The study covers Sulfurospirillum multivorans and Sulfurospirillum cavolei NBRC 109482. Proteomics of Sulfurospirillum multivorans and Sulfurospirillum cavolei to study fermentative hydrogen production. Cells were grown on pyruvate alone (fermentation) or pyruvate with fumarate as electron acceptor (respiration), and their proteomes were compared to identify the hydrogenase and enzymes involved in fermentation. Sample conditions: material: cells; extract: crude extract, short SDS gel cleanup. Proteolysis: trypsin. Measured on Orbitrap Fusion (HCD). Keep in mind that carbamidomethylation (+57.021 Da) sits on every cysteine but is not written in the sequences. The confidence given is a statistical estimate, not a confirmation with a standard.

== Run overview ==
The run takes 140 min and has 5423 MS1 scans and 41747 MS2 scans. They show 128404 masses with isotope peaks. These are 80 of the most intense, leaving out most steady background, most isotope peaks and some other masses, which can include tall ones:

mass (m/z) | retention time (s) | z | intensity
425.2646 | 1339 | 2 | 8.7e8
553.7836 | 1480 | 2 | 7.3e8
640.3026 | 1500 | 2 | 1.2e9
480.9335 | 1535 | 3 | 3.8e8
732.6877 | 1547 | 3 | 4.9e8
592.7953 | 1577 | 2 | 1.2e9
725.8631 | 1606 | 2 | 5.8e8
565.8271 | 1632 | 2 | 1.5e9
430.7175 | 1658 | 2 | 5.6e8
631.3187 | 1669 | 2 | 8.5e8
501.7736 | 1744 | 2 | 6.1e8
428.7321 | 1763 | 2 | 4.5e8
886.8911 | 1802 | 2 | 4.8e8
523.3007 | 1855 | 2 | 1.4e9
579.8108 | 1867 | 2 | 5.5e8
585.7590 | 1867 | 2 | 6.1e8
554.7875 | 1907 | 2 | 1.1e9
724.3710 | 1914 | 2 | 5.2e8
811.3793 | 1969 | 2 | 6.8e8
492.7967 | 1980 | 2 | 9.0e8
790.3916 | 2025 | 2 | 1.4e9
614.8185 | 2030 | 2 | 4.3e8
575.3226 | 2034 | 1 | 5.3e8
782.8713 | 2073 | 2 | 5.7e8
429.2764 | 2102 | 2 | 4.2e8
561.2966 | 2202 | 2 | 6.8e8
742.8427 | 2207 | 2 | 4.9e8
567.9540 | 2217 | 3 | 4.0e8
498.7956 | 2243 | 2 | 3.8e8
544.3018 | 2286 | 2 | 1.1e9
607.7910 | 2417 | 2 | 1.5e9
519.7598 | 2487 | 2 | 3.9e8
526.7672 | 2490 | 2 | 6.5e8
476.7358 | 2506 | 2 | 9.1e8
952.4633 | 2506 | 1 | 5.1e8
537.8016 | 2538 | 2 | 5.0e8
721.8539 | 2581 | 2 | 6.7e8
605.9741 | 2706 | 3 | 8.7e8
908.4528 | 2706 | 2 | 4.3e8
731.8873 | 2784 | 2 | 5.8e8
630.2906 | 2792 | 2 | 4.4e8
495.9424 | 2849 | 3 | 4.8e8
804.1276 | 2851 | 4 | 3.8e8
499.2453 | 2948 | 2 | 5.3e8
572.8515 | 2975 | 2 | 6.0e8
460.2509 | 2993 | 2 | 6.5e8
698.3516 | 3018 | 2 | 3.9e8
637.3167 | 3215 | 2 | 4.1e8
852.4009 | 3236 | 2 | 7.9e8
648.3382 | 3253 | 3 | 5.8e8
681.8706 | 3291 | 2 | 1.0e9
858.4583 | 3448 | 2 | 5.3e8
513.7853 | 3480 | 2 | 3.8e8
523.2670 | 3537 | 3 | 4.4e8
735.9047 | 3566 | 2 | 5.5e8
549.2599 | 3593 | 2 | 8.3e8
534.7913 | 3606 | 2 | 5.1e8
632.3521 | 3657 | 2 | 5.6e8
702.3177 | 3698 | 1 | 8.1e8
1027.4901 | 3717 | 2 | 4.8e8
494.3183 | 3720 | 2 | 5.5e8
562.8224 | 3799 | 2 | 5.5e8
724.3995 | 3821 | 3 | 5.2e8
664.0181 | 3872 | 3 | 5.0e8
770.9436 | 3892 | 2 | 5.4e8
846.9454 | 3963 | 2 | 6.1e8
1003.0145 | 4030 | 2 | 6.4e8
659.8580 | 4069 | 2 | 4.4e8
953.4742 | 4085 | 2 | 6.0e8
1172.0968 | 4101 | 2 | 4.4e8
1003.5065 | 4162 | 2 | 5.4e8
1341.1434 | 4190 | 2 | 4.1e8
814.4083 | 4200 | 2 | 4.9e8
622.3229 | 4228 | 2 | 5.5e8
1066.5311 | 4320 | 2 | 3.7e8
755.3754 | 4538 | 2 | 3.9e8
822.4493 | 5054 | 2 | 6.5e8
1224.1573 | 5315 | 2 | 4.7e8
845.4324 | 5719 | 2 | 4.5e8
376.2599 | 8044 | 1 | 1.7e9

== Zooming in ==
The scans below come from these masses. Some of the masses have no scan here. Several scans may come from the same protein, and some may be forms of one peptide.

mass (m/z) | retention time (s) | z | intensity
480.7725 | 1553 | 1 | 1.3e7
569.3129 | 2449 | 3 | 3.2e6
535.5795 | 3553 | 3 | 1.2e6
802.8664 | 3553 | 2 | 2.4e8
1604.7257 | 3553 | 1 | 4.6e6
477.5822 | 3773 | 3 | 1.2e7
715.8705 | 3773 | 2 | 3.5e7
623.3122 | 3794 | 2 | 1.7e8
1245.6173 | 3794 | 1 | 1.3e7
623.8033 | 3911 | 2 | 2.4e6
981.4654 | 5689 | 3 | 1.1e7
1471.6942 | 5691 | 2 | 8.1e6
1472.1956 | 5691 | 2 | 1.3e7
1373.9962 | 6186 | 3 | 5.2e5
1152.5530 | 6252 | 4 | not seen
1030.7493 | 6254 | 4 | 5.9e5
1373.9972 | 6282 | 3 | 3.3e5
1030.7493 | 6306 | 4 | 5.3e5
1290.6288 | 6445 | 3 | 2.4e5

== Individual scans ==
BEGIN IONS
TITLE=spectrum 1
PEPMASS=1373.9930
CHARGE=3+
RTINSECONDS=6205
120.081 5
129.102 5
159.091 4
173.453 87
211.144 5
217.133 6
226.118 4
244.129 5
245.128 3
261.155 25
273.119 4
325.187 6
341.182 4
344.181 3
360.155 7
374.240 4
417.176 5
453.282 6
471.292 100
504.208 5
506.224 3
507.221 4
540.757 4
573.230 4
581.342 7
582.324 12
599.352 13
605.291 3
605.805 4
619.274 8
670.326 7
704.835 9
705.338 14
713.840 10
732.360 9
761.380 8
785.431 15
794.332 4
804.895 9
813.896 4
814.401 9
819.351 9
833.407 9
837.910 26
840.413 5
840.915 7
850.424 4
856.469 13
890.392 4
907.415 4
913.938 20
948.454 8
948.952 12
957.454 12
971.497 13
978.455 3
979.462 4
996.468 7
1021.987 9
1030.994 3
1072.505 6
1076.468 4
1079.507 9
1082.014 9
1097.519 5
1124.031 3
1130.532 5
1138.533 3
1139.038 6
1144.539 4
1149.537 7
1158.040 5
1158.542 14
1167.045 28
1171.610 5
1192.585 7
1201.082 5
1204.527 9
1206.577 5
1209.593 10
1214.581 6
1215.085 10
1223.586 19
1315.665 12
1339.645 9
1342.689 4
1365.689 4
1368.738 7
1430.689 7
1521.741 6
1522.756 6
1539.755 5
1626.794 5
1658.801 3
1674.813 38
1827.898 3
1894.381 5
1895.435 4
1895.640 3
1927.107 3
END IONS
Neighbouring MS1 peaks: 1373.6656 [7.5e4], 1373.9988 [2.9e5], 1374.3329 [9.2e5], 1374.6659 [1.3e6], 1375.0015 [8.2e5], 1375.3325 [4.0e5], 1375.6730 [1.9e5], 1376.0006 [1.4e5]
Best hit: GTWHHLTYTIESISAESFTNGIPFDGSSIDAWQPINK
Certainty: very strong, 99%
Other contenders: none found
Protein: Glutamine synthetase (glnA, A0AA86E056)
Explained peaks: 261.155 y2, 374.240 y3, 471.292 y4, 599.352 y5, 785.431 y6, 856.469 y7, 971.497 y8, 1171.610 y10, 1315.665 y12, 1430.689 y13, 1674.813 y15, 837.910 y15(2+), 619.274 b5, 732.360 b6, 833.407 b7, 996.468 b8, 1097.519 b9, 605.805 b10(2+), 1339.645 b11, 670.326 b11(2+), 713.840 b12(2+), 1539.755 b13, 1626.794 b14, 813.896 b14(2+), 913.938 b16(2+), 957.454 b17(2+), 1030.994 b18(2+), 1138.533 b20(2+), 1167.045 b21(2+), 1223.586 b22(2+), 129.102 y1-H2O, 244.129 y2-NH3, 453.282 y4-H2O, 582.324 y5-NH3, 1827.898 y17-NH3, 1139.038 y21-NH3(2+), 978.455 b8-H2O, 1079.507 b9-H2O, 1192.585 b10-H2O, 704.835 b12-H2O(2+), 1521.741 b13-H2O, 761.380 b13-H2O(2+), 804.895 b14-H2O(2+), 840.413 b15-H2O(2+), 948.454 b17-H2O(2+), 1021.987 b18-H2O(2+), 1072.505 b19-H2O(2+), 1158.040 b21-H2O(2+), 1158.542 b21-NH3(2+), 1214.581 b22-H2O(2+), 1215.085 b22-NH3(2+), 211.144 internal IP, 217.133 internal PF-CO, 226.118 internal QP, 245.128 internal PF, 273.119 internal TNG, 325.187 internal PIN, 344.181 internal TIE, 360.155 internal PFD, 417.176 internal PFDG, 504.208 internal PFDGS, 120.081 imm. F, 159.091 imm. W, 705.338 b12-H2O(2+) 13C, 840.915 b15-H2O(2+) 13C, 948.952 b17-H2O(2+) 13C, 979.462 b8-H2O 13C, 1522.756 b13-H2O 13C

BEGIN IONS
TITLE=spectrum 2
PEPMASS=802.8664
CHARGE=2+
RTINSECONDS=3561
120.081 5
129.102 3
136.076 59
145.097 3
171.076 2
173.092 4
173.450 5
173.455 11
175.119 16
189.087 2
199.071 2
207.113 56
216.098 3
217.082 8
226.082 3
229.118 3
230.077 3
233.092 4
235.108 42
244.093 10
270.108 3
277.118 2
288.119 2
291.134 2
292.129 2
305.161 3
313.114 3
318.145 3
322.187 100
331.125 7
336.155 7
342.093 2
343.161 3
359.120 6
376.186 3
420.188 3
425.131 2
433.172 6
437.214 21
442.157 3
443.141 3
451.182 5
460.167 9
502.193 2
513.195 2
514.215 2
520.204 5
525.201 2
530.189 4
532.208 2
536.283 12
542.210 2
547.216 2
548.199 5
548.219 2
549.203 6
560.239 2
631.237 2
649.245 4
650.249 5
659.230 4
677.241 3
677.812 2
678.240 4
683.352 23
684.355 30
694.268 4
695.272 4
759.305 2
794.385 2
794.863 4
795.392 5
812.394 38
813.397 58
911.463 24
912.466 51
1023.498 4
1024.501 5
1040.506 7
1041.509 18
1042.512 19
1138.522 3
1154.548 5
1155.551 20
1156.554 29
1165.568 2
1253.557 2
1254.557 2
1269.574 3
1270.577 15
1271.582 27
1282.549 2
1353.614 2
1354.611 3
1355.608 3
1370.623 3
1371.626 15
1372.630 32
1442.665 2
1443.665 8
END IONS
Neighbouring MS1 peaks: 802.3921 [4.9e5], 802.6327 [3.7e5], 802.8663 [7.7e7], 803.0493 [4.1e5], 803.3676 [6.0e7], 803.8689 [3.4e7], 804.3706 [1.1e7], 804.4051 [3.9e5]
Best hit: YATDNEVEFVDFR
Certainty: very strong, 99%
Other contenders: none found
Protein: Glutamine synthetase (glnA, A0AA86E056)
Explained peaks: 175.119 y1, 322.187 y2, 437.214 y3, 536.283 y4, 683.352 y5, 812.394 y6, 911.463 y7, 1040.506 y8, 1154.548 y9, 1269.574 y10, 1370.623 y11, 235.108 b2, 336.155 b3, 451.182 b4, 694.268 b6, 305.161 y2-NH3, 420.188 y3-NH3, 794.385 y6-H2O, 318.145 b3-H2O, 433.172 b4-H2O, 547.216 b5-H2O, 548.199 b5-NH3, 677.241 b6-NH3, 207.113 a2, 145.097 internal AT-CO, 173.092 internal AT, 189.087 internal TD-CO, 199.071 internal TD-H2O, 216.098 internal NE-CO, 217.082 internal TD, 226.082 internal NE-H2O, 229.118 internal EV, 230.077 internal DN, 244.093 internal NE, 270.108 internal ATD-H2O, 277.118 internal EF, 288.119 internal ATD, 313.114 internal TDN-H2O, 331.125 internal TDN, 343.161 internal NEV, 359.120 internal DNE, 376.186 internal VEF, 460.167 internal TDNE, 120.081 imm. F, 136.076 imm. Y

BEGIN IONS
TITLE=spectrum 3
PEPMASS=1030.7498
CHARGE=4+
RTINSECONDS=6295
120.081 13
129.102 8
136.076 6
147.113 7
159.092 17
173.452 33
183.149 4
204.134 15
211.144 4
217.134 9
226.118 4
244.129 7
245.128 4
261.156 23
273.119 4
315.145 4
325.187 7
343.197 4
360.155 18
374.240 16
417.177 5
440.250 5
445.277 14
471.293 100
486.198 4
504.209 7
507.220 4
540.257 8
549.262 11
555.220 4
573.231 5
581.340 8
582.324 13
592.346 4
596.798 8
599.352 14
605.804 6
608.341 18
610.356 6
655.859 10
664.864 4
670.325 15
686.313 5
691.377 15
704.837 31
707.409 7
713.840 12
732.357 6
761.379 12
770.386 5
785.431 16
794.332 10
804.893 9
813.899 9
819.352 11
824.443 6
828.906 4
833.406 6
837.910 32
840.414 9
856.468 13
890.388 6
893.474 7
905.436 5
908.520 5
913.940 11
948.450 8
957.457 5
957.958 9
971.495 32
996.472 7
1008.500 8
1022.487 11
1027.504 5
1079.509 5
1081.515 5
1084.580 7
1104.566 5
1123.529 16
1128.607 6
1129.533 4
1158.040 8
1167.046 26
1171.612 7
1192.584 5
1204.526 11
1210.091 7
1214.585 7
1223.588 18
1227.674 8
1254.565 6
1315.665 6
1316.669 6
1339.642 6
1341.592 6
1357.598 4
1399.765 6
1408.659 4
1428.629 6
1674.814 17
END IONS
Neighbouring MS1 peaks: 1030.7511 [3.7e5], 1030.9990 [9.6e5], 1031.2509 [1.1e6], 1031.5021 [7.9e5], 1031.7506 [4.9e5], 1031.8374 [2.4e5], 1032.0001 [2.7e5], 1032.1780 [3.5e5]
Same neutral mass as scan 1, in a different charge state, but 2 min later. Shared peaks include scan 1's y5, y6, y7, y8, y10, y12, y15 and y15(2+).
Best hit: GTWHHLTYTIESISAESFTNGIPFDGSSIDAWQPINK
Certainty: very strong, 99%
Other contenders: none found
Protein: Glutamine synthetase (glnA, A0AA86E056)
Explained peaks: 147.113 y1, 261.156 y2, 374.240 y3, 471.293 y4, 599.352 y5, 785.431 y6, 856.468 y7, 971.495 y8, 1084.580 y9, 1171.612 y10, 1315.665 y12, 1674.814 y15, 837.910 y15(2+), 732.357 b6, 833.406 b7, 996.472 b8, 549.262 b9(2+), 605.804 b10(2+), 1339.642 b11, 670.325 b11(2+), 713.840 b12(2+), 770.386 b13(2+), 813.899 b14(2+), 913.940 b16(2+), 957.457 b17(2+), 1081.515 b19(2+), 1167.046 b21(2+), 1223.588 b22(2+), 129.102 y1-H2O, 244.129 y2-NH3, 582.324 y5-NH3, 828.906 y15-H2O(2+), 1079.509 b9-H2O, 540.257 b9-H2O(2+), 1192.584 b10-H2O, 596.798 b10-H2O(2+), 1408.659 b12-H2O, 704.837 b12-H2O(2+), 761.379 b13-H2O(2+), 804.893 b14-H2O(2+), 840.414 b15-H2O(2+), 948.450 b17-H2O(2+), 1129.533 b20-H2O(2+), 1158.040 b21-H2O(2+), 1214.585 b22-H2O(2+), 183.149 internal IP-CO, 211.144 internal IP, 217.134 internal PF-CO, 226.118 internal QP, 245.128 internal PF, 273.119 internal TNG, 315.145 internal WQ, 325.187 internal PIN, 360.155 internal PFD, 417.177 internal PFDG, 504.209 internal PFDGS, 120.081 imm. F, 136.076 imm. Y, 159.092 imm. W, 957.958 b17(2+) 13C, 1316.669 y12 13C

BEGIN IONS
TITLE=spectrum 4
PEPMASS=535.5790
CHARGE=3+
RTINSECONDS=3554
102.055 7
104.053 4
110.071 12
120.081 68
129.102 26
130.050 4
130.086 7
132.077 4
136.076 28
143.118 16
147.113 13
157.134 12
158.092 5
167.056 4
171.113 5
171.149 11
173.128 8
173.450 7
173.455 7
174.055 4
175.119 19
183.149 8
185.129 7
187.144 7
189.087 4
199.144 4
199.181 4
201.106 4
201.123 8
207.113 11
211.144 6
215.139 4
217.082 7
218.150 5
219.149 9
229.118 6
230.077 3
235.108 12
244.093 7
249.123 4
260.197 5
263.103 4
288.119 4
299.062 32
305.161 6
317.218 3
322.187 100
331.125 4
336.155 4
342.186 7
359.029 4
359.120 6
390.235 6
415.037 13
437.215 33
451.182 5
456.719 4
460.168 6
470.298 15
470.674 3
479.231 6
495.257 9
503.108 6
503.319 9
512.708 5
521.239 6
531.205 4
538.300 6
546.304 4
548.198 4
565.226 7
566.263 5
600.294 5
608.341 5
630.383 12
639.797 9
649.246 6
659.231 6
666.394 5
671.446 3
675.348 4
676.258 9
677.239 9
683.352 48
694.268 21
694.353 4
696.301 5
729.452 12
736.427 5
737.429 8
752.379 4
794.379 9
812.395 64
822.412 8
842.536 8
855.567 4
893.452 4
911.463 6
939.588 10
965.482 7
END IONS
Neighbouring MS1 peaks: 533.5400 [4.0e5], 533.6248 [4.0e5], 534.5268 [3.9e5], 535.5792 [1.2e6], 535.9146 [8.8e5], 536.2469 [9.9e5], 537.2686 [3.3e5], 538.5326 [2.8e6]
Same neutral mass as scan 2, in a different charge state and at about the same time. Shared peaks include that scan's b4, b6, y1, y2, y3, y5, y6 and y7.
Best hit: YATDNEVEFVDFR
Certainty: very strong, 99%
Other contenders: none found
Protein: Glutamine synthetase (glnA, A0AA86E056)
Explained peaks: 175.119 y1, 322.187 y2, 437.215 y3, 683.352 y5, 812.395 y6, 911.463 y7, 235.108 b2, 336.155 b3, 451.182 b4, 565.226 b5, 694.268 b6, 158.092 y1-NH3, 305.161 y2-NH3, 794.379 y6-H2O, 893.452 y7-H2O, 548.198 b5-NH3, 676.258 b6-H2O, 677.239 b6-NH3, 207.113 a2, 189.087 internal TD-CO, 201.123 internal EV-CO, 217.082 internal TD, 229.118 internal EV, 230.077 internal DN, 244.093 internal NE, 263.103 internal DF, 288.119 internal ATD, 331.125 internal TDN, 359.120 internal DNE, 460.168 internal TDNE, 102.055 imm. E, 120.081 imm. F, 136.076 imm. Y

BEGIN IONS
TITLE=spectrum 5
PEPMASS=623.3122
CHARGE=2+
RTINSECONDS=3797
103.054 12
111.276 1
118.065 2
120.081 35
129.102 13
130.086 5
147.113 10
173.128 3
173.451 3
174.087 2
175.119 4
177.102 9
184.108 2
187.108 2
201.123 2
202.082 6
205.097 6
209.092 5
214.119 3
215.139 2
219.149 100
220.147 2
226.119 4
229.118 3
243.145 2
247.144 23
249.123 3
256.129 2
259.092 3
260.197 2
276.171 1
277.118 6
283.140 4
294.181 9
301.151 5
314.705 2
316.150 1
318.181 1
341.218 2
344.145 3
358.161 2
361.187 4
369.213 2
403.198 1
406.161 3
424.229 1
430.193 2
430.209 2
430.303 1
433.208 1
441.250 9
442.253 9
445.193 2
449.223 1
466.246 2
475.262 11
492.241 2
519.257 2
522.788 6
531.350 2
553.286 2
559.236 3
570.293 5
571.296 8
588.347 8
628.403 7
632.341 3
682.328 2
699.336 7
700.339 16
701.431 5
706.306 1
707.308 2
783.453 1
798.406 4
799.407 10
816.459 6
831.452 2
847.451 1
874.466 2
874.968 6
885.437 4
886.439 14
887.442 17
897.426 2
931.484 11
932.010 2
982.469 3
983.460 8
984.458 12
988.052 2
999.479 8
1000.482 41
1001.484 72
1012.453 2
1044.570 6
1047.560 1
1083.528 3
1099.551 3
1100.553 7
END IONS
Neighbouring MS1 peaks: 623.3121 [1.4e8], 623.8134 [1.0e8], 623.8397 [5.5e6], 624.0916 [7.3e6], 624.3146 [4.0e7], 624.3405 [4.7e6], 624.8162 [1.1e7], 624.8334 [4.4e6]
Best hit: FVNSVEEFFK
Certainty: very strong, 99%
Other contenders: none found
Protein: Glutamine synthetase (glnA, A0AA86E056)
Explained peaks: 147.113 y1, 294.181 y2, 441.250 y3, 570.293 y4, 699.336 y5, 798.406 y6, 885.437 y7, 999.479 y8, 247.144 b2, 361.187 b3, 129.102 y1-H2O, 130.086 y1-NH3, 276.171 y2-H2O, 430.209 b4-H2O, 219.149 a2, 283.140 internal VNS-H2O, 301.151 internal VNS, 316.150 internal SVE, 358.161 internal VEE, 406.161 internal EEF, 430.193 internal NSVE, 445.193 internal SVEE, 120.081 imm. F

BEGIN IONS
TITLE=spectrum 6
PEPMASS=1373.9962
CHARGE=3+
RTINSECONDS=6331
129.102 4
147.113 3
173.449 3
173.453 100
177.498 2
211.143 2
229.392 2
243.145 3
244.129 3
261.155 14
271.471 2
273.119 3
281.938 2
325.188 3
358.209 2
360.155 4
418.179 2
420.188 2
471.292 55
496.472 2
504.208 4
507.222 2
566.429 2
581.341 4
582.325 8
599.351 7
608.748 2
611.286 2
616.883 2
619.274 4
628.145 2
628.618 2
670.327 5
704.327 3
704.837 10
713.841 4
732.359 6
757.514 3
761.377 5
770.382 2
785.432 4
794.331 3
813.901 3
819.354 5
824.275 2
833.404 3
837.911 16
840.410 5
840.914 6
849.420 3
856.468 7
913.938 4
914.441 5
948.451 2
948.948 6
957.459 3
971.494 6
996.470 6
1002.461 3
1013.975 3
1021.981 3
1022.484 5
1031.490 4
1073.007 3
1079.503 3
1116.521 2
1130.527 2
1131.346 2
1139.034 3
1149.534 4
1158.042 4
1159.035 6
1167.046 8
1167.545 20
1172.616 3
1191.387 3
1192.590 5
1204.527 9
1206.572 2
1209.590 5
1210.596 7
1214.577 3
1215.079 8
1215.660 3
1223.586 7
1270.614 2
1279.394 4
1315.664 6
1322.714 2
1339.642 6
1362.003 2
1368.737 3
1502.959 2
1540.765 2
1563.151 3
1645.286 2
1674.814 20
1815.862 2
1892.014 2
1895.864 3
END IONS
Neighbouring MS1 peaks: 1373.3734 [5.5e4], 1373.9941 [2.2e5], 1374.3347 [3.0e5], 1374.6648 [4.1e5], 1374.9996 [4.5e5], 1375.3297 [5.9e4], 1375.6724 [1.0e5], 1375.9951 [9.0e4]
The same neutral mass as scan 3, in a different charge state. Recurring here: scan 3's y4, y5, y6, y7, y8, y12, y15 and y15(2+).
Best hit: GTWHHLTYTIESISAESFTNGIPFDGSSIDAWQPINK
Certainty: very strong, 99%
Other contenders: none found
Protein: Glutamine synthetase (glnA, A0AA86E056)
Explained peaks: 147.113 y1, 261.155 y2, 471.292 y4, 599.351 y5, 785.432 y6, 856.468 y7, 971.494 y8, 1315.664 y12, 1674.814 y15, 837.911 y15(2+), 619.274 b5, 732.359 b6, 833.404 b7, 996.470 b8, 1210.596 b10, 1339.642 b11, 670.327 b11(2+), 713.841 b12(2+), 770.382 b13(2+), 813.901 b14(2+), 849.420 b15(2+), 913.938 b16(2+), 957.459 b17(2+), 1167.046 b21(2+), 1223.586 b22(2+), 129.102 y1-H2O, 243.145 y2-H2O, 244.129 y2-NH3, 582.325 y5-NH3, 914.441 y17-NH3(2+), 1079.503 b9-H2O, 1192.590 b10-H2O, 704.837 b12-H2O(2+), 761.377 b13-H2O(2+), 840.410 b15-H2O(2+), 948.451 b17-H2O(2+), 1021.981 b18-H2O(2+), 1158.042 b21-H2O(2+), 1214.577 b22-H2O(2+), 1215.079 b22-NH3(2+), 211.143 internal IP, 273.119 internal TNG, 325.188 internal PIN, 360.155 internal PFD, 420.188 internal FTNG, 504.208 internal PFDGS, 840.914 b15-H2O(2+) 13C, 1022.484 b18-H2O(2+) 13C, 1167.545 b21(2+) 13C

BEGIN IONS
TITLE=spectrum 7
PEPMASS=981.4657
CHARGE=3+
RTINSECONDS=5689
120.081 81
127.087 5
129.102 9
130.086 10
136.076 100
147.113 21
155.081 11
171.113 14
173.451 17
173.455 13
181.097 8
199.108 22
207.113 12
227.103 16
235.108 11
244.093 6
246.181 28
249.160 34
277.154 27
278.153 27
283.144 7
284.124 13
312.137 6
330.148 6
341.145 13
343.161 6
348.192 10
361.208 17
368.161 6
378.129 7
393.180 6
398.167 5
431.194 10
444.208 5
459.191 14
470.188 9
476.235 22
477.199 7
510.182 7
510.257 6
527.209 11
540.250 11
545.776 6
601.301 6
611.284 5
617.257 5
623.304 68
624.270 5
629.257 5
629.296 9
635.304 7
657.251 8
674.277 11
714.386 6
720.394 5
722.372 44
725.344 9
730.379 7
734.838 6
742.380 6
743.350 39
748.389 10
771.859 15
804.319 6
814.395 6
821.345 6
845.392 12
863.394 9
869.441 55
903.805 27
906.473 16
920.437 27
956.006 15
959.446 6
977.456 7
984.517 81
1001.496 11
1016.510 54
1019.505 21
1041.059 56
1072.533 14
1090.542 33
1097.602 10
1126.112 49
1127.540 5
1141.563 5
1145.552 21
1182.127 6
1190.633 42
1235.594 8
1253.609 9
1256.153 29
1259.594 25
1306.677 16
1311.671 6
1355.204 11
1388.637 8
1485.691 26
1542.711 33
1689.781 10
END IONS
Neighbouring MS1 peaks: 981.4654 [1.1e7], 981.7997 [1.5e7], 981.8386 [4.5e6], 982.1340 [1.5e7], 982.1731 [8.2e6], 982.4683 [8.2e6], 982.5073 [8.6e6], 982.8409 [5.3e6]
Best hit: YLAETGLGDVAYFGPENEFFVFDDVK
Certainty: very strong, 99%
Other contenders: none found
Protein: Glutamine synthetase (glnA, A0AA86E056)
Explained peaks: 147.113 y1, 246.181 y2, 361.208 y3, 476.235 y4, 623.304 y5, 722.372 y6, 869.441 y7, 1016.510 y8, 1145.552 y9, 1259.594 y10, 1388.637 y11, 1485.691 y12, 743.350 y12(2+), 1542.711 y13, 771.859 y13(2+), 1689.781 y14, 845.392 y14(2+), 277.154 b2, 348.192 b3, 635.304 b6, 748.389 b7, 920.437 b9, 1019.505 b10, 1090.542 b11, 1253.609 b12, 129.102 y1-H2O, 130.086 y1-NH3, 1127.540 y9-H2O, 734.838 y12-NH3(2+), 730.379 b7-H2O, 1001.496 b10-H2O, 1072.533 b11-H2O, 1235.594 b12-H2O, 249.160 a2, 720.394 a7, 127.087 internal GP-CO, 155.081 internal GP, 171.113 internal GL, 199.108 internal PE-CO, 227.103 internal PE, 244.093 internal EN, 284.124 internal GPE, 341.145 internal PEN, 343.161 internal GLGD, 368.161 internal YFG, 378.129 internal FDD, 398.167 internal GPEN, 431.194 internal FGPE, 470.188 internal PENE, 477.199 internal VFDD, 617.257 internal PENEF, 120.081 imm. F, 136.076 imm. Y
Probably mixed in: FSPTMEGLLGVATLATGRPVYLEFDMK, 3+, precursor 981.84. Ions: 235.108 b2, 278.153 y2, 393.180 y3, 540.250 y4, 863.394 b8, 1141.563 y9

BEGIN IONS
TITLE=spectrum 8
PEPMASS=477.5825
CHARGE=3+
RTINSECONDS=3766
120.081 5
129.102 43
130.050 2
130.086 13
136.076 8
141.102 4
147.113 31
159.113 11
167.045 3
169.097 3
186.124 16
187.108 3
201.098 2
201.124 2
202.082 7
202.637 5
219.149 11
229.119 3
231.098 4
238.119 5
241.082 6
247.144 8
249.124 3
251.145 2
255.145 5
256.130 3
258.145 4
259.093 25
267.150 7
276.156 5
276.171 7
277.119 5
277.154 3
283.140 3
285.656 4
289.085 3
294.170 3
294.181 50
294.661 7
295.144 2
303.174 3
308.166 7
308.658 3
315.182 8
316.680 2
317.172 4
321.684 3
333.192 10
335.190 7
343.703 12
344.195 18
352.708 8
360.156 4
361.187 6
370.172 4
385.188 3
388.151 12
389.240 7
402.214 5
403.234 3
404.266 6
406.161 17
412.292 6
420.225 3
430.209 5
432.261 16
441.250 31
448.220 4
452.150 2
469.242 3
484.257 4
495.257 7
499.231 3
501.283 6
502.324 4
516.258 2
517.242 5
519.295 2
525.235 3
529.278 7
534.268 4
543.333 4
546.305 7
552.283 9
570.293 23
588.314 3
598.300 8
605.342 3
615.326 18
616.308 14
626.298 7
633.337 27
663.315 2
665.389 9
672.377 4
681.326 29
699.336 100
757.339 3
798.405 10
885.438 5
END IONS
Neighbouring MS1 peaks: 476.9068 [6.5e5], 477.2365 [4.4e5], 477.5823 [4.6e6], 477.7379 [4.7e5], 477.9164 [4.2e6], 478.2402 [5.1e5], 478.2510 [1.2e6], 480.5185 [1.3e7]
Compared with scan 5, the neutral mass is about 185.12 Da heavier. The peaks in common include scan 5's y1, y2, y3, y4, y5, y6 and y7. Shifted by that mass: that scan's b2 to 432.261 (b4 here), b3 to 546.305 (b5 here).
Best hit: GKFVNSVEEFFK
Certainty: very strong, 99%
Other contenders: none found
Protein: Glutamine synthetase (glnA, A0AA86E056)
Explained peaks: 147.113 y1, 294.181 y2, 441.250 y3, 570.293 y4, 699.336 y5, 798.405 y6, 885.438 y7, 186.124 b2, 333.192 b3, 432.261 b4, 546.305 b5, 633.337 b6, 317.172 b6(2+), 129.102 y1-H2O, 130.086 y1-NH3, 276.171 y2-H2O, 277.154 y2-NH3, 552.283 y4-H2O, 681.326 y5-H2O, 169.097 b2-NH3, 315.182 b3-H2O, 529.278 b5-NH3, 615.326 b6-H2O, 616.308 b6-NH3, 308.166 b6-H2O(2+), 308.658 b6-NH3(2+), 404.266 a4, 605.342 a6, 159.113 internal SV-CO, 187.108 internal SV, 201.124 internal VE-CO, 202.082 internal NS, 219.149 internal FV-CO, 229.119 internal VE, 231.098 internal EE-CO, 241.082 internal EE-H2O, 247.144 internal FV, 249.124 internal EF-CO, 259.093 internal EE, 267.150 internal FF-CO, 277.119 internal EF, 295.144 internal FF, 361.187 internal FVN, 388.151 internal EEF-H2O, 406.161 internal EEF, 448.220 internal FVNS, 120.081 imm. F

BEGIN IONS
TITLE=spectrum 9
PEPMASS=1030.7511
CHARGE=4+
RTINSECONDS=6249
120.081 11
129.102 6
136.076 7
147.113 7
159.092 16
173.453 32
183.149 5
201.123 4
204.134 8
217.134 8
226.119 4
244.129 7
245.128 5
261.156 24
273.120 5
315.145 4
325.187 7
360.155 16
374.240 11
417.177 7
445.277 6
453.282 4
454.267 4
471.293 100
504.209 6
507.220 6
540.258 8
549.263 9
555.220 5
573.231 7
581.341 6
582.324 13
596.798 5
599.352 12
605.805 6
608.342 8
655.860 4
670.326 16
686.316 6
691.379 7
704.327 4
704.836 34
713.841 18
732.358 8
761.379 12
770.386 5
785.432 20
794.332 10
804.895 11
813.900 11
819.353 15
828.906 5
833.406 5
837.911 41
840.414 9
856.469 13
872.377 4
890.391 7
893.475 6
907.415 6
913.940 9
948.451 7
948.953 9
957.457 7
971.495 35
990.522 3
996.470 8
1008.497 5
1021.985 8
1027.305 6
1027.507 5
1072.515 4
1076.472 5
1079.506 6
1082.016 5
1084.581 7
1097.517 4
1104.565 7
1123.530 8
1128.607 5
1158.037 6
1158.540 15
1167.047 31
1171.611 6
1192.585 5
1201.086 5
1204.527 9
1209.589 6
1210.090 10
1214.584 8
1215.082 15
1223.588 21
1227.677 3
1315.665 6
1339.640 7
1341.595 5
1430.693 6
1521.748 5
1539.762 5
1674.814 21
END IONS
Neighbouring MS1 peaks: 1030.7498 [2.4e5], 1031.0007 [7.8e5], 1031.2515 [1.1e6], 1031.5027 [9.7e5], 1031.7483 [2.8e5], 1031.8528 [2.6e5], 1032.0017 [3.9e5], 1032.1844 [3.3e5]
The same precursor as scan 3. The peaks in common include scan 3's y6, y7, y8, y9, y10, y12, y15 and y15(2+).
Best hit: GTWHHLTYTIESISAESFTNGIPFDGSSIDAWQPINK
Certainty: very strong, 99%
Other contenders: none found
Protein: Glutamine synthetase (glnA, A0AA86E056)
Explained peaks: 147.113 y1, 261.156 y2, 374.240 y3, 471.293 y4, 599.352 y5, 785.432 y6, 856.469 y7, 971.495 y8, 1084.581 y9, 1171.611 y10, 1315.665 y12, 1430.693 y13, 1674.814 y15, 837.911 y15(2+), 732.358 b6, 833.406 b7, 996.470 b8, 1097.517 b9, 549.263 b9(2+), 605.805 b10(2+), 1339.640 b11, 670.326 b11(2+), 713.841 b12(2+), 1539.762 b13, 770.386 b13(2+), 813.900 b14(2+), 913.940 b16(2+), 957.457 b17(2+), 1167.047 b21(2+), 1223.588 b22(2+), 129.102 y1-H2O, 244.129 y2-NH3, 453.282 y4-H2O, 454.267 y4-NH3, 582.324 y5-NH3, 828.906 y15-H2O(2+), 1079.506 b9-H2O, 540.258 b9-H2O(2+), 1192.585 b10-H2O, 596.798 b10-H2O(2+), 704.836 b12-H2O(2+), 1521.748 b13-H2O, 761.379 b13-H2O(2+), 804.895 b14-H2O(2+), 840.414 b15-H2O(2+), 948.451 b17-H2O(2+), 1021.985 b18-H2O(2+), 1072.515 b19-H2O(2+), 1158.037 b21-H2O(2+), 1158.540 b21-NH3(2+), 1214.584 b22-H2O(2+), 1215.082 b22-NH3(2+), 201.123 internal SI, 217.134 internal PF-CO, 226.119 internal QP, 245.128 internal PF, 273.120 internal TNG, 315.145 internal WQ, 325.187 internal PIN, 360.155 internal PFD, 417.177 internal PFDG, 504.209 internal PFDGS, 120.081 imm. F, 136.076 imm. Y, 159.092 imm. W, 948.953 b17-H2O(2+) 13C

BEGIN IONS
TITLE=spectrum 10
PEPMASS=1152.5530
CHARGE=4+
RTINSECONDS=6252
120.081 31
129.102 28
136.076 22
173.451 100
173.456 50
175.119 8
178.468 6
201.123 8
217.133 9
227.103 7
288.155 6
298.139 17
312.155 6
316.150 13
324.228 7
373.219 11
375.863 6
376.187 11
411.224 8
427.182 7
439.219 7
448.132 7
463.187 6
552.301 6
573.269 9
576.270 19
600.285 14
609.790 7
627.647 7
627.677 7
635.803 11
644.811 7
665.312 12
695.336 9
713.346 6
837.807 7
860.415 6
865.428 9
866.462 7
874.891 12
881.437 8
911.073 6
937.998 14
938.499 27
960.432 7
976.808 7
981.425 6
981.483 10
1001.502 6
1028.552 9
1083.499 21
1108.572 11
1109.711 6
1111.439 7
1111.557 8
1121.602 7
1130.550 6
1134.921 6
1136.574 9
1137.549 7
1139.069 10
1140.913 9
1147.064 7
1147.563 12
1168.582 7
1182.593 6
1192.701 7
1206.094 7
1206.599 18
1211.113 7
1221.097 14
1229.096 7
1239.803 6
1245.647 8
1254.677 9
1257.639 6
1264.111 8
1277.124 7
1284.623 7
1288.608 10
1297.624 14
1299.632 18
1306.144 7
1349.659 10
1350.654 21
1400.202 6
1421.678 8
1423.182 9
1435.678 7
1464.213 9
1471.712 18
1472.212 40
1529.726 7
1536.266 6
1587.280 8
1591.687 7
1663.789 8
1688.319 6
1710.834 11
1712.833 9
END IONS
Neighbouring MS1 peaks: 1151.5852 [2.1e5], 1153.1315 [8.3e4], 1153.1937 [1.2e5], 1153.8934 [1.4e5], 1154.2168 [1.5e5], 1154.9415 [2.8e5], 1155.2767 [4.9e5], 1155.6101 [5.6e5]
Best hit: SDM[Oxidation]LLKPEAESAFLDPFTADSTVVVFCDVFDIYKGELYEK with an M+2 precursor
Certainty: strong, 85%
Other contenders: SDLM[Oxidation]LKPEAESAFLDPFTADSTVVVFCDVFDIYKGELYEK with an M+2 precursor (very weak, 5%)
Protein: Glutamine synthetase (glnA, A0AA86E056)
Explained peaks (first sequence): 439.219 y3, 552.301 y4, 866.462 y7, 1257.639 y10, 1206.094 y20(2+), 1349.659 y23(2+), 1423.182 y24(2+), 1471.712 y25(2+), 981.483 y25(3+), 463.187 b4, 576.270 b5, 1001.502 b9, 1130.550 b10, 1288.608 b12, 644.811 b12(2+), 1435.678 b13, 1663.789 b15, 129.102 y1-H2O, 600.285 b11-H2O(2+), 635.803 b12-H2O(2+), 1147.563 parent-H2O(4+), 288.155 internal STV, 298.139 internal PEA, 376.187 internal FLD, 427.182 internal PEAE, 120.081 imm. F, 136.076 imm. Y, 1206.599 y20(2+) 13C, 1472.212 y25(2+) 13C

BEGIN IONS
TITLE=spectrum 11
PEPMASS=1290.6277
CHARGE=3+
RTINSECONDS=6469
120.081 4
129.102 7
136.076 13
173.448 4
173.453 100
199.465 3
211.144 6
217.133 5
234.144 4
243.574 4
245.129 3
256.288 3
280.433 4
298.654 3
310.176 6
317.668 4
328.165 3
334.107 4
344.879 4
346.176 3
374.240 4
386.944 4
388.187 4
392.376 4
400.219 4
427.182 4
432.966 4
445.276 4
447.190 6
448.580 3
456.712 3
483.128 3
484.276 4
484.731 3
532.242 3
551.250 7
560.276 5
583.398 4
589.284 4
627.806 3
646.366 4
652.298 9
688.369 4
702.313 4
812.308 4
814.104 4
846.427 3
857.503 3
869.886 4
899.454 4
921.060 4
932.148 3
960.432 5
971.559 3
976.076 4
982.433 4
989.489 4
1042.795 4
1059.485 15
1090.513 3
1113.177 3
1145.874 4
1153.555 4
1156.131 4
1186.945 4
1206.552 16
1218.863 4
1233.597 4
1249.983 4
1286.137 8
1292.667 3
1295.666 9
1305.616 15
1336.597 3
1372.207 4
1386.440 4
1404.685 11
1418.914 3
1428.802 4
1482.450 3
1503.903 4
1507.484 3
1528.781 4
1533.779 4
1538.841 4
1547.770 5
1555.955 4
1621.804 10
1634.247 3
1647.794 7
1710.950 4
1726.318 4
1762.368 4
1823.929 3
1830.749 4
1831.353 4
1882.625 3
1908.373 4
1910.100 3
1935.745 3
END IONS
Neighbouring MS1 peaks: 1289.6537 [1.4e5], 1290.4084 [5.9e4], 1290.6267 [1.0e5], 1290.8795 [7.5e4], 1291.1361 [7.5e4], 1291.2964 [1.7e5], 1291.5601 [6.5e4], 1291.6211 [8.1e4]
Best hit: SDMLLKPEAESAFLDPFTADSTVVVFCDVFDIYK
Certainty: strong, 90%
Other contenders: none found
Protein: Glutamine synthetase (glnA, A0AA86E056)
Explained peaks: 310.176 y2, 899.454 y7, 1059.485 y8, 1206.552 y9, 1305.616 y10, 1404.685 y11, 846.427 y14(2+), 334.107 b3, 447.190 b4, 560.276 b5, 688.369 b6, 1647.794 b15, 1233.597 b23(2+), 129.102 y1-H2O, 627.806 b12-H2O(2+), 328.165 internal PFT-H2O, 346.176 internal PFT, 427.182 internal PEAE, 532.242 internal PFTAD, 120.081 imm. F, 136.076 imm. Y

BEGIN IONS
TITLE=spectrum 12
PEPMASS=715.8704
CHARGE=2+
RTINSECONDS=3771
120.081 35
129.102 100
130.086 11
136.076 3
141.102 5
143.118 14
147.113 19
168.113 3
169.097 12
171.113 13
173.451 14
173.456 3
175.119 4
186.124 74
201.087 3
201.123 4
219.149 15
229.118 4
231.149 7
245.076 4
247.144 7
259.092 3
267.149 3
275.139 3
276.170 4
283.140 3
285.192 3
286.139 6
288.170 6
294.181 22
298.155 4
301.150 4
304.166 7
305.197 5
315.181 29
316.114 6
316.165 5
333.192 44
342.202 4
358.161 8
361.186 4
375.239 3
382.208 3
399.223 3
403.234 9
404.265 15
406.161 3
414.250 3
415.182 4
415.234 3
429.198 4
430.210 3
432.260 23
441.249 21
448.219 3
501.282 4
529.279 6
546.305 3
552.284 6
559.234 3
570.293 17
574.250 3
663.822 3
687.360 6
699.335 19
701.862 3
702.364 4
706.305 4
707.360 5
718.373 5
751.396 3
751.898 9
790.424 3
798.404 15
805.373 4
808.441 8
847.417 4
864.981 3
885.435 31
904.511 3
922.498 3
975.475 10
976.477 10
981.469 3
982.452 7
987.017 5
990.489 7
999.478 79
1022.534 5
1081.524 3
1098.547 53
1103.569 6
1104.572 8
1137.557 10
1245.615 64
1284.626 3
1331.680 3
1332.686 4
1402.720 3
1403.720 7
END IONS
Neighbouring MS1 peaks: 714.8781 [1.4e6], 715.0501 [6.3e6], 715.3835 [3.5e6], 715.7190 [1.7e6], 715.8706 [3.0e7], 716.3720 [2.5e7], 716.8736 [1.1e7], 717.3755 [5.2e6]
The same neutral mass as scan 8, in a different charge state and at about the same time. Recurring here: scan 8's b5, y1, y2, y3, y4, y5, y6 and y7.
Best hit: GKFVNSVEEFFK
Certainty: very strong, 99%
Other contenders: none found
Protein: Glutamine synthetase (glnA, A0AA86E056)
Explained peaks: 147.113 y1, 294.181 y2, 441.249 y3, 570.293 y4, 699.335 y5, 798.404 y6, 885.435 y7, 999.478 y8, 1098.547 y9, 1245.615 y10, 687.360 y11(2+), 186.124 b2, 333.192 b3, 432.260 b4, 546.305 b5, 990.489 b9, 1137.557 b10, 1284.626 b11, 129.102 y1-H2O, 130.086 y1-NH3, 276.170 y2-H2O, 552.284 y4-H2O, 981.469 y8-H2O, 982.452 y8-NH3, 1081.524 y9-NH3, 168.113 b2-H2O, 169.097 b2-NH3, 315.181 b3-H2O, 316.165 b3-NH3, 414.250 b4-H2O, 415.234 b4-NH3, 529.279 b5-NH3, 305.197 a3, 404.265 a4, 707.360 parent-NH3(2+), 201.123 internal VE-CO, 219.149 internal FV-CO, 229.118 internal VE, 247.144 internal FV, 259.092 internal EE, 283.140 internal VNS-H2O, 301.150 internal VNS, 358.161 internal VEE, 361.186 internal FVN, 375.239 internal KFV, 406.161 internal EEF, 448.219 internal FVNS, 120.081 imm. F
Probably mixed in: VAEDLIVADIKQETALEER, 3+, precursor 714.72. Ions: 171.113 b2, 175.119 y1, 415.182 b4, 718.373 y6, 847.417 y7, 975.475 y8, 1103.569 y9, 1331.680 y11, 1402.720 y12

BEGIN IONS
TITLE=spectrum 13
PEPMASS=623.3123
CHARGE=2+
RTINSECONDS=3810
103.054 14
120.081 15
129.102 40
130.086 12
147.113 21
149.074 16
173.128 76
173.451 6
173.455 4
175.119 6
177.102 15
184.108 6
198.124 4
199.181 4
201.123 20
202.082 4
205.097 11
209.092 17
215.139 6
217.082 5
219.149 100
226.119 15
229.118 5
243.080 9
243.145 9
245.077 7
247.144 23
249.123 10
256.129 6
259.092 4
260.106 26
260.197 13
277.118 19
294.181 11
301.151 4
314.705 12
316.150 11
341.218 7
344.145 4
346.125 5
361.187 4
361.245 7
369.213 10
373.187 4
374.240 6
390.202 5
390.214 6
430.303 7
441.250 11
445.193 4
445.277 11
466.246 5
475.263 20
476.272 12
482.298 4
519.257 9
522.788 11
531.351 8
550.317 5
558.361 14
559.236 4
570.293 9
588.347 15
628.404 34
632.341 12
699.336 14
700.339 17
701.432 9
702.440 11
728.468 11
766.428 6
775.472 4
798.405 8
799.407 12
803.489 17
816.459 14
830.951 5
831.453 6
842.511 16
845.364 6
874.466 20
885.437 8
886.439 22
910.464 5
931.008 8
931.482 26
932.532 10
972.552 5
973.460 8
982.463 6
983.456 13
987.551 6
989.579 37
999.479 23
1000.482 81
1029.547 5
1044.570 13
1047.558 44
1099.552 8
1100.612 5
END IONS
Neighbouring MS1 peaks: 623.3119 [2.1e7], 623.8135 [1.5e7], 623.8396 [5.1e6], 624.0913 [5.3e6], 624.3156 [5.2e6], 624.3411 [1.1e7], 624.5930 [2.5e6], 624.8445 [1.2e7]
The same precursor as scan 5 and at about the same time. Recurring here: scan 5's y1, y2, y3, y4, y5, y6, y7 and y8.
Best hit: FVNSVEEFFK
Certainty: very strong, 99%
Other contenders: none found
Protein: Glutamine synthetase (glnA, A0AA86E056)
Explained peaks: 147.113 y1, 294.181 y2, 441.250 y3, 570.293 y4, 699.336 y5, 798.405 y6, 885.437 y7, 999.479 y8, 247.144 b2, 361.187 b3, 129.102 y1-H2O, 130.086 y1-NH3, 219.149 a2, 120.081 imm. F

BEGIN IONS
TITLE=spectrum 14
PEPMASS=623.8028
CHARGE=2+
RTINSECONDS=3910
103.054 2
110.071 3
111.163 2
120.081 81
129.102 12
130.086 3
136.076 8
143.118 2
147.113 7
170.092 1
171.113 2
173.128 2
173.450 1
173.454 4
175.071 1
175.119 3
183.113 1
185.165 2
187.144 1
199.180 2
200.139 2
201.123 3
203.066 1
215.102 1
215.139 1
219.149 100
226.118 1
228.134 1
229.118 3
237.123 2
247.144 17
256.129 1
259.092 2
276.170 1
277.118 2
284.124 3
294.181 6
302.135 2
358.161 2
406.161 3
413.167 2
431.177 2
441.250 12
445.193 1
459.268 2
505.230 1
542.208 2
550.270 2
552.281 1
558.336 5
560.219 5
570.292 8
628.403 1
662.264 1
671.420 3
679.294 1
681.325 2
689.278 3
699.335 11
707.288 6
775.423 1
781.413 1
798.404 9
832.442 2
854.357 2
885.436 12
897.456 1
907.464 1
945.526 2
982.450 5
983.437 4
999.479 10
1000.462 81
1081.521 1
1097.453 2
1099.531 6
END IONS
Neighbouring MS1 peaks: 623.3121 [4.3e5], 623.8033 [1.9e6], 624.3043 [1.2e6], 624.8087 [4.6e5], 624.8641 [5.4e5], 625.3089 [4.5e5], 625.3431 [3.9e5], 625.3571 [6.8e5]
Relative to scan 13, the neutral mass is about 0.98 Da heavier. Recurring here: scan 13's b2, y1, y2, y3, y4, y5, y6 and y7. Shifted by that mass: scan 13's y8 to 1000.462.
Best hit: FVN[Deamidated]SVEEFFK
Certainty: very strong, 99%
Other contenders: none found
Protein: Glutamine synthetase (glnA, A0AA86E056)
Explained peaks: 147.113 y1, 294.181 y2, 441.250 y3, 570.292 y4, 699.335 y5, 798.404 y6, 885.436 y7, 1000.462 y8, 1099.531 y9, 550.270 y9(2+), 247.144 b2, 129.102 y1-H2O, 130.086 y1-NH3, 276.170 y2-H2O, 552.281 y4-H2O, 681.325 y5-H2O, 982.450 y8-H2O, 983.437 y8-NH3, 1081.521 y9-H2O, 219.149 a2, 175.071 internal N[Deamidated]S-CO, 201.123 internal VE-CO, 203.066 internal N[Deamidated]S, 215.102 internal VN[Deamidated], 229.118 internal VE, 259.092 internal EE, 277.118 internal EF, 284.124 internal VN[Deamidated]S-H2O, 302.135 internal VN[Deamidated]S, 358.161 internal VEE, 406.161 internal EEF, 431.177 internal N[Deamidated]SVE, 445.193 internal SVEE, 505.230 internal VEEF, 120.081 imm. F

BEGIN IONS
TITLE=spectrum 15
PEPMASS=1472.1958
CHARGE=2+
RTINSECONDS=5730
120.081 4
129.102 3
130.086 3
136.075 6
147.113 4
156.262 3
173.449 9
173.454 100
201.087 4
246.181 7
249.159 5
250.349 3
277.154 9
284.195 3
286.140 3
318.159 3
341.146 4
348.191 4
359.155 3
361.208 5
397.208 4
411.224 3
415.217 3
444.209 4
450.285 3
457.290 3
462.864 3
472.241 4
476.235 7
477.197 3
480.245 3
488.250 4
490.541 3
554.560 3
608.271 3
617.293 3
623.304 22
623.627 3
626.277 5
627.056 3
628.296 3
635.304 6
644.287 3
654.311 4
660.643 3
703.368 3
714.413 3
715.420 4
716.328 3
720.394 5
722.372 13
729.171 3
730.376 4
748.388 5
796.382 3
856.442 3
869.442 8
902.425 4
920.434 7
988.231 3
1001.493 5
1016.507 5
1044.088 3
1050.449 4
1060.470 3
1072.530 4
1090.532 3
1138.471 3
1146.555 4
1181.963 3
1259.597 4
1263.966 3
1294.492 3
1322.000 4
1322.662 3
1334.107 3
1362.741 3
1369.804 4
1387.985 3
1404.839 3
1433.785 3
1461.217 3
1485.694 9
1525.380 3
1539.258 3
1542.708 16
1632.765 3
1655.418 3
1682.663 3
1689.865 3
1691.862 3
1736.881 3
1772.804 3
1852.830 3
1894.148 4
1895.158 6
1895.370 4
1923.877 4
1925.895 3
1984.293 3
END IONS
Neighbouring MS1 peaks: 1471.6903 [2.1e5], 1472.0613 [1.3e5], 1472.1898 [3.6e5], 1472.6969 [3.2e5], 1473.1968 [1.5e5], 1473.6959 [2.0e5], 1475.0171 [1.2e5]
Best hit: YLAETGLGDVAYFGPENEFFVFDDVK with an M+1 precursor
Certainty: very strong, 99%
Other contenders: none found
Protein: Glutamine synthetase (glnA, A0AA86E056)
Explained peaks: 147.113 y1, 246.181 y2, 361.208 y3, 476.235 y4, 623.304 y5, 722.372 y6, 869.442 y7, 1016.507 y8, 1259.597 y10, 1485.694 y12, 1542.708 y13, 1852.830 y15, 1923.877 y16, 277.154 b2, 348.191 b3, 635.304 b6, 748.388 b7, 920.434 b9, 1090.532 b11, 129.102 y1-H2O, 130.086 y1-NH3, 617.293 b6-H2O, 730.376 b7-H2O, 902.425 b9-H2O, 1001.493 b10-H2O, 1072.530 b11-H2O, 249.159 a2, 720.394 a7, 286.140 internal LGD, 341.146 internal PEN, 359.155 internal AETG, 415.217 internal LAET, 477.197 internal VFDD, 120.081 imm. F, 136.075 imm. Y

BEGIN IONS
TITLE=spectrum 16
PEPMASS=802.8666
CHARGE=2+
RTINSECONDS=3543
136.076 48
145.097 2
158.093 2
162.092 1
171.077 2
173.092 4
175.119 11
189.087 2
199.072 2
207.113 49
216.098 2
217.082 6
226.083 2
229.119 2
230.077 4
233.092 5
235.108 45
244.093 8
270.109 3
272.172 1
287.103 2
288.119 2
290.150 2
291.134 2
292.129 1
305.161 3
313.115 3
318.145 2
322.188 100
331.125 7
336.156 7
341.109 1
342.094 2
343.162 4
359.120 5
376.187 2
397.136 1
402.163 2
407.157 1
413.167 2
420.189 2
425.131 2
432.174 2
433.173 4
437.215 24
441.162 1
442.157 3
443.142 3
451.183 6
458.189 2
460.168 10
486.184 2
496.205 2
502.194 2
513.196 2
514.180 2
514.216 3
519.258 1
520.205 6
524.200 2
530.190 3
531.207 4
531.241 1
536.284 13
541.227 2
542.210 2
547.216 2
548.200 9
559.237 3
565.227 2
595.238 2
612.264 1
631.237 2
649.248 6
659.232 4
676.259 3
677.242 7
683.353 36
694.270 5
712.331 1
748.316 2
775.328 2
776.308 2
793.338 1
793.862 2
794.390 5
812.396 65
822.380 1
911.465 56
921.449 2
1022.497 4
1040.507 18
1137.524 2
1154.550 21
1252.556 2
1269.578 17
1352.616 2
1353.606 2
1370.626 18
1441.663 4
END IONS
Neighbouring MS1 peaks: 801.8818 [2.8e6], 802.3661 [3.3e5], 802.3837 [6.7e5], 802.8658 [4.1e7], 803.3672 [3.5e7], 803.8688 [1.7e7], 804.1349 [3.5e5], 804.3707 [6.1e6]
Same precursor as scan 2 and at about the same time. Recurring here: that scan's y4, y5, y6, y7, y8, y9, y10 and y11.
Best hit: YATDNEVEFVDFR
Certainty: very strong, 99%
Other contenders: none found
Protein: Glutamine synthetase (glnA, A0AA86E056)
Explained peaks: 175.119 y1, 322.188 y2, 437.215 y3, 536.284 y4, 683.353 y5, 812.396 y6, 911.465 y7, 1040.507 y8, 1154.550 y9, 1269.578 y10, 1370.626 y11, 1441.663 y12, 235.108 b2, 336.156 b3, 451.183 b4, 565.227 b5, 694.270 b6, 793.338 b7, 158.093 y1-NH3, 305.161 y2-NH3, 420.189 y3-NH3, 519.258 y4-NH3, 794.390 y6-H2O, 1022.497 y8-H2O, 1137.524 y9-NH3, 1252.556 y10-NH3, 1352.616 y11-H2O, 1353.606 y11-NH3, 712.331 y12-H2O(2+), 318.145 b3-H2O, 433.173 b4-H2O, 547.216 b5-H2O, 548.200 b5-NH3, 676.259 b6-H2O, 677.242 b6-NH3, 775.328 b7-H2O, 776.308 b7-NH3, 207.113 a2, 793.862 parent-H2O(2+), 145.097 internal AT-CO, 173.092 internal AT, 189.087 internal TD-CO, 199.072 internal TD-H2O, 216.098 internal NE-CO, 217.082 internal TD, 226.083 internal NE-H2O, 229.119 internal EV, 230.077 internal DN, 244.093 internal NE, 270.109 internal ATD-H2O, 288.119 internal ATD, 313.115 internal TDN-H2O, 331.125 internal TDN, 341.109 internal DNE-H2O, 343.162 internal NEV, 359.120 internal DNE, 376.187 internal VEF, 402.163 internal ATDN, 458.189 internal DNEV, 460.168 internal TDNE, 136.076 imm. Y

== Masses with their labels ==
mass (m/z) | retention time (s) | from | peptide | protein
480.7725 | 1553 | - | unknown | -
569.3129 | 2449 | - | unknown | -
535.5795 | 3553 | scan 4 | YATDNEVEFVDFR | glnA
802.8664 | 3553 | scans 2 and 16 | YATDNEVEFVDFR | glnA
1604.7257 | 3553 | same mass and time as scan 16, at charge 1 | YATDNEVEFVDFR | glnA
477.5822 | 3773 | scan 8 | GKFVNSVEEFFK | glnA
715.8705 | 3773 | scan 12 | GKFVNSVEEFFK | glnA
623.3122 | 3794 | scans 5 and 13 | FVNSVEEFFK | glnA
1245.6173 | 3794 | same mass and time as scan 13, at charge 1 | FVNSVEEFFK | glnA
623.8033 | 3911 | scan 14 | FVN[Deamidated]SVEEFFK | glnA
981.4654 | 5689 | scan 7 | YLAETGLGDVAYFGPENEFFVFDDVK | glnA
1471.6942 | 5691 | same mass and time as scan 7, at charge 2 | YLAETGLGDVAYFGPENEFFVFDDVK | glnA
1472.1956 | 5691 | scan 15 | YLAETGLGDVAYFGPENEFFVFDDVK with an M+1 precursor | glnA
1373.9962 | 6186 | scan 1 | GTWHHLTYTIESISAESFTNGIPFDGSSIDAWQPINK | glnA
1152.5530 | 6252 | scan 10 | SDM[Oxidation]LLKPEAESAFLDPFTADSTVVVFCDVFDIYKGELYEK with an M+2 precursor | glnA
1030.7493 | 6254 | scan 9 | GTWHHLTYTIESISAESFTNGIPFDGSSIDAWQPINK | glnA
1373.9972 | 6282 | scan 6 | GTWHHLTYTIESISAESFTNGIPFDGSSIDAWQPINK | glnA
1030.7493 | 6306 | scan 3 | GTWHHLTYTIESISAESFTNGIPFDGSSIDAWQPINK | glnA
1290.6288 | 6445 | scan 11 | SDMLLKPEAESAFLDPFTADSTVVVFCDVFDIYK | glnA

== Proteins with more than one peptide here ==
- Scans 1, 2, 3, 4, 5, 6, 7, 8, 9, 10, 11, 12, 13, 14, 15 and 16: 7 peptides of Glutamine synthetase (glnA, A0AA86E056). These scans cover residues 2-26, 32-108 and 120-145 of its 476 residues.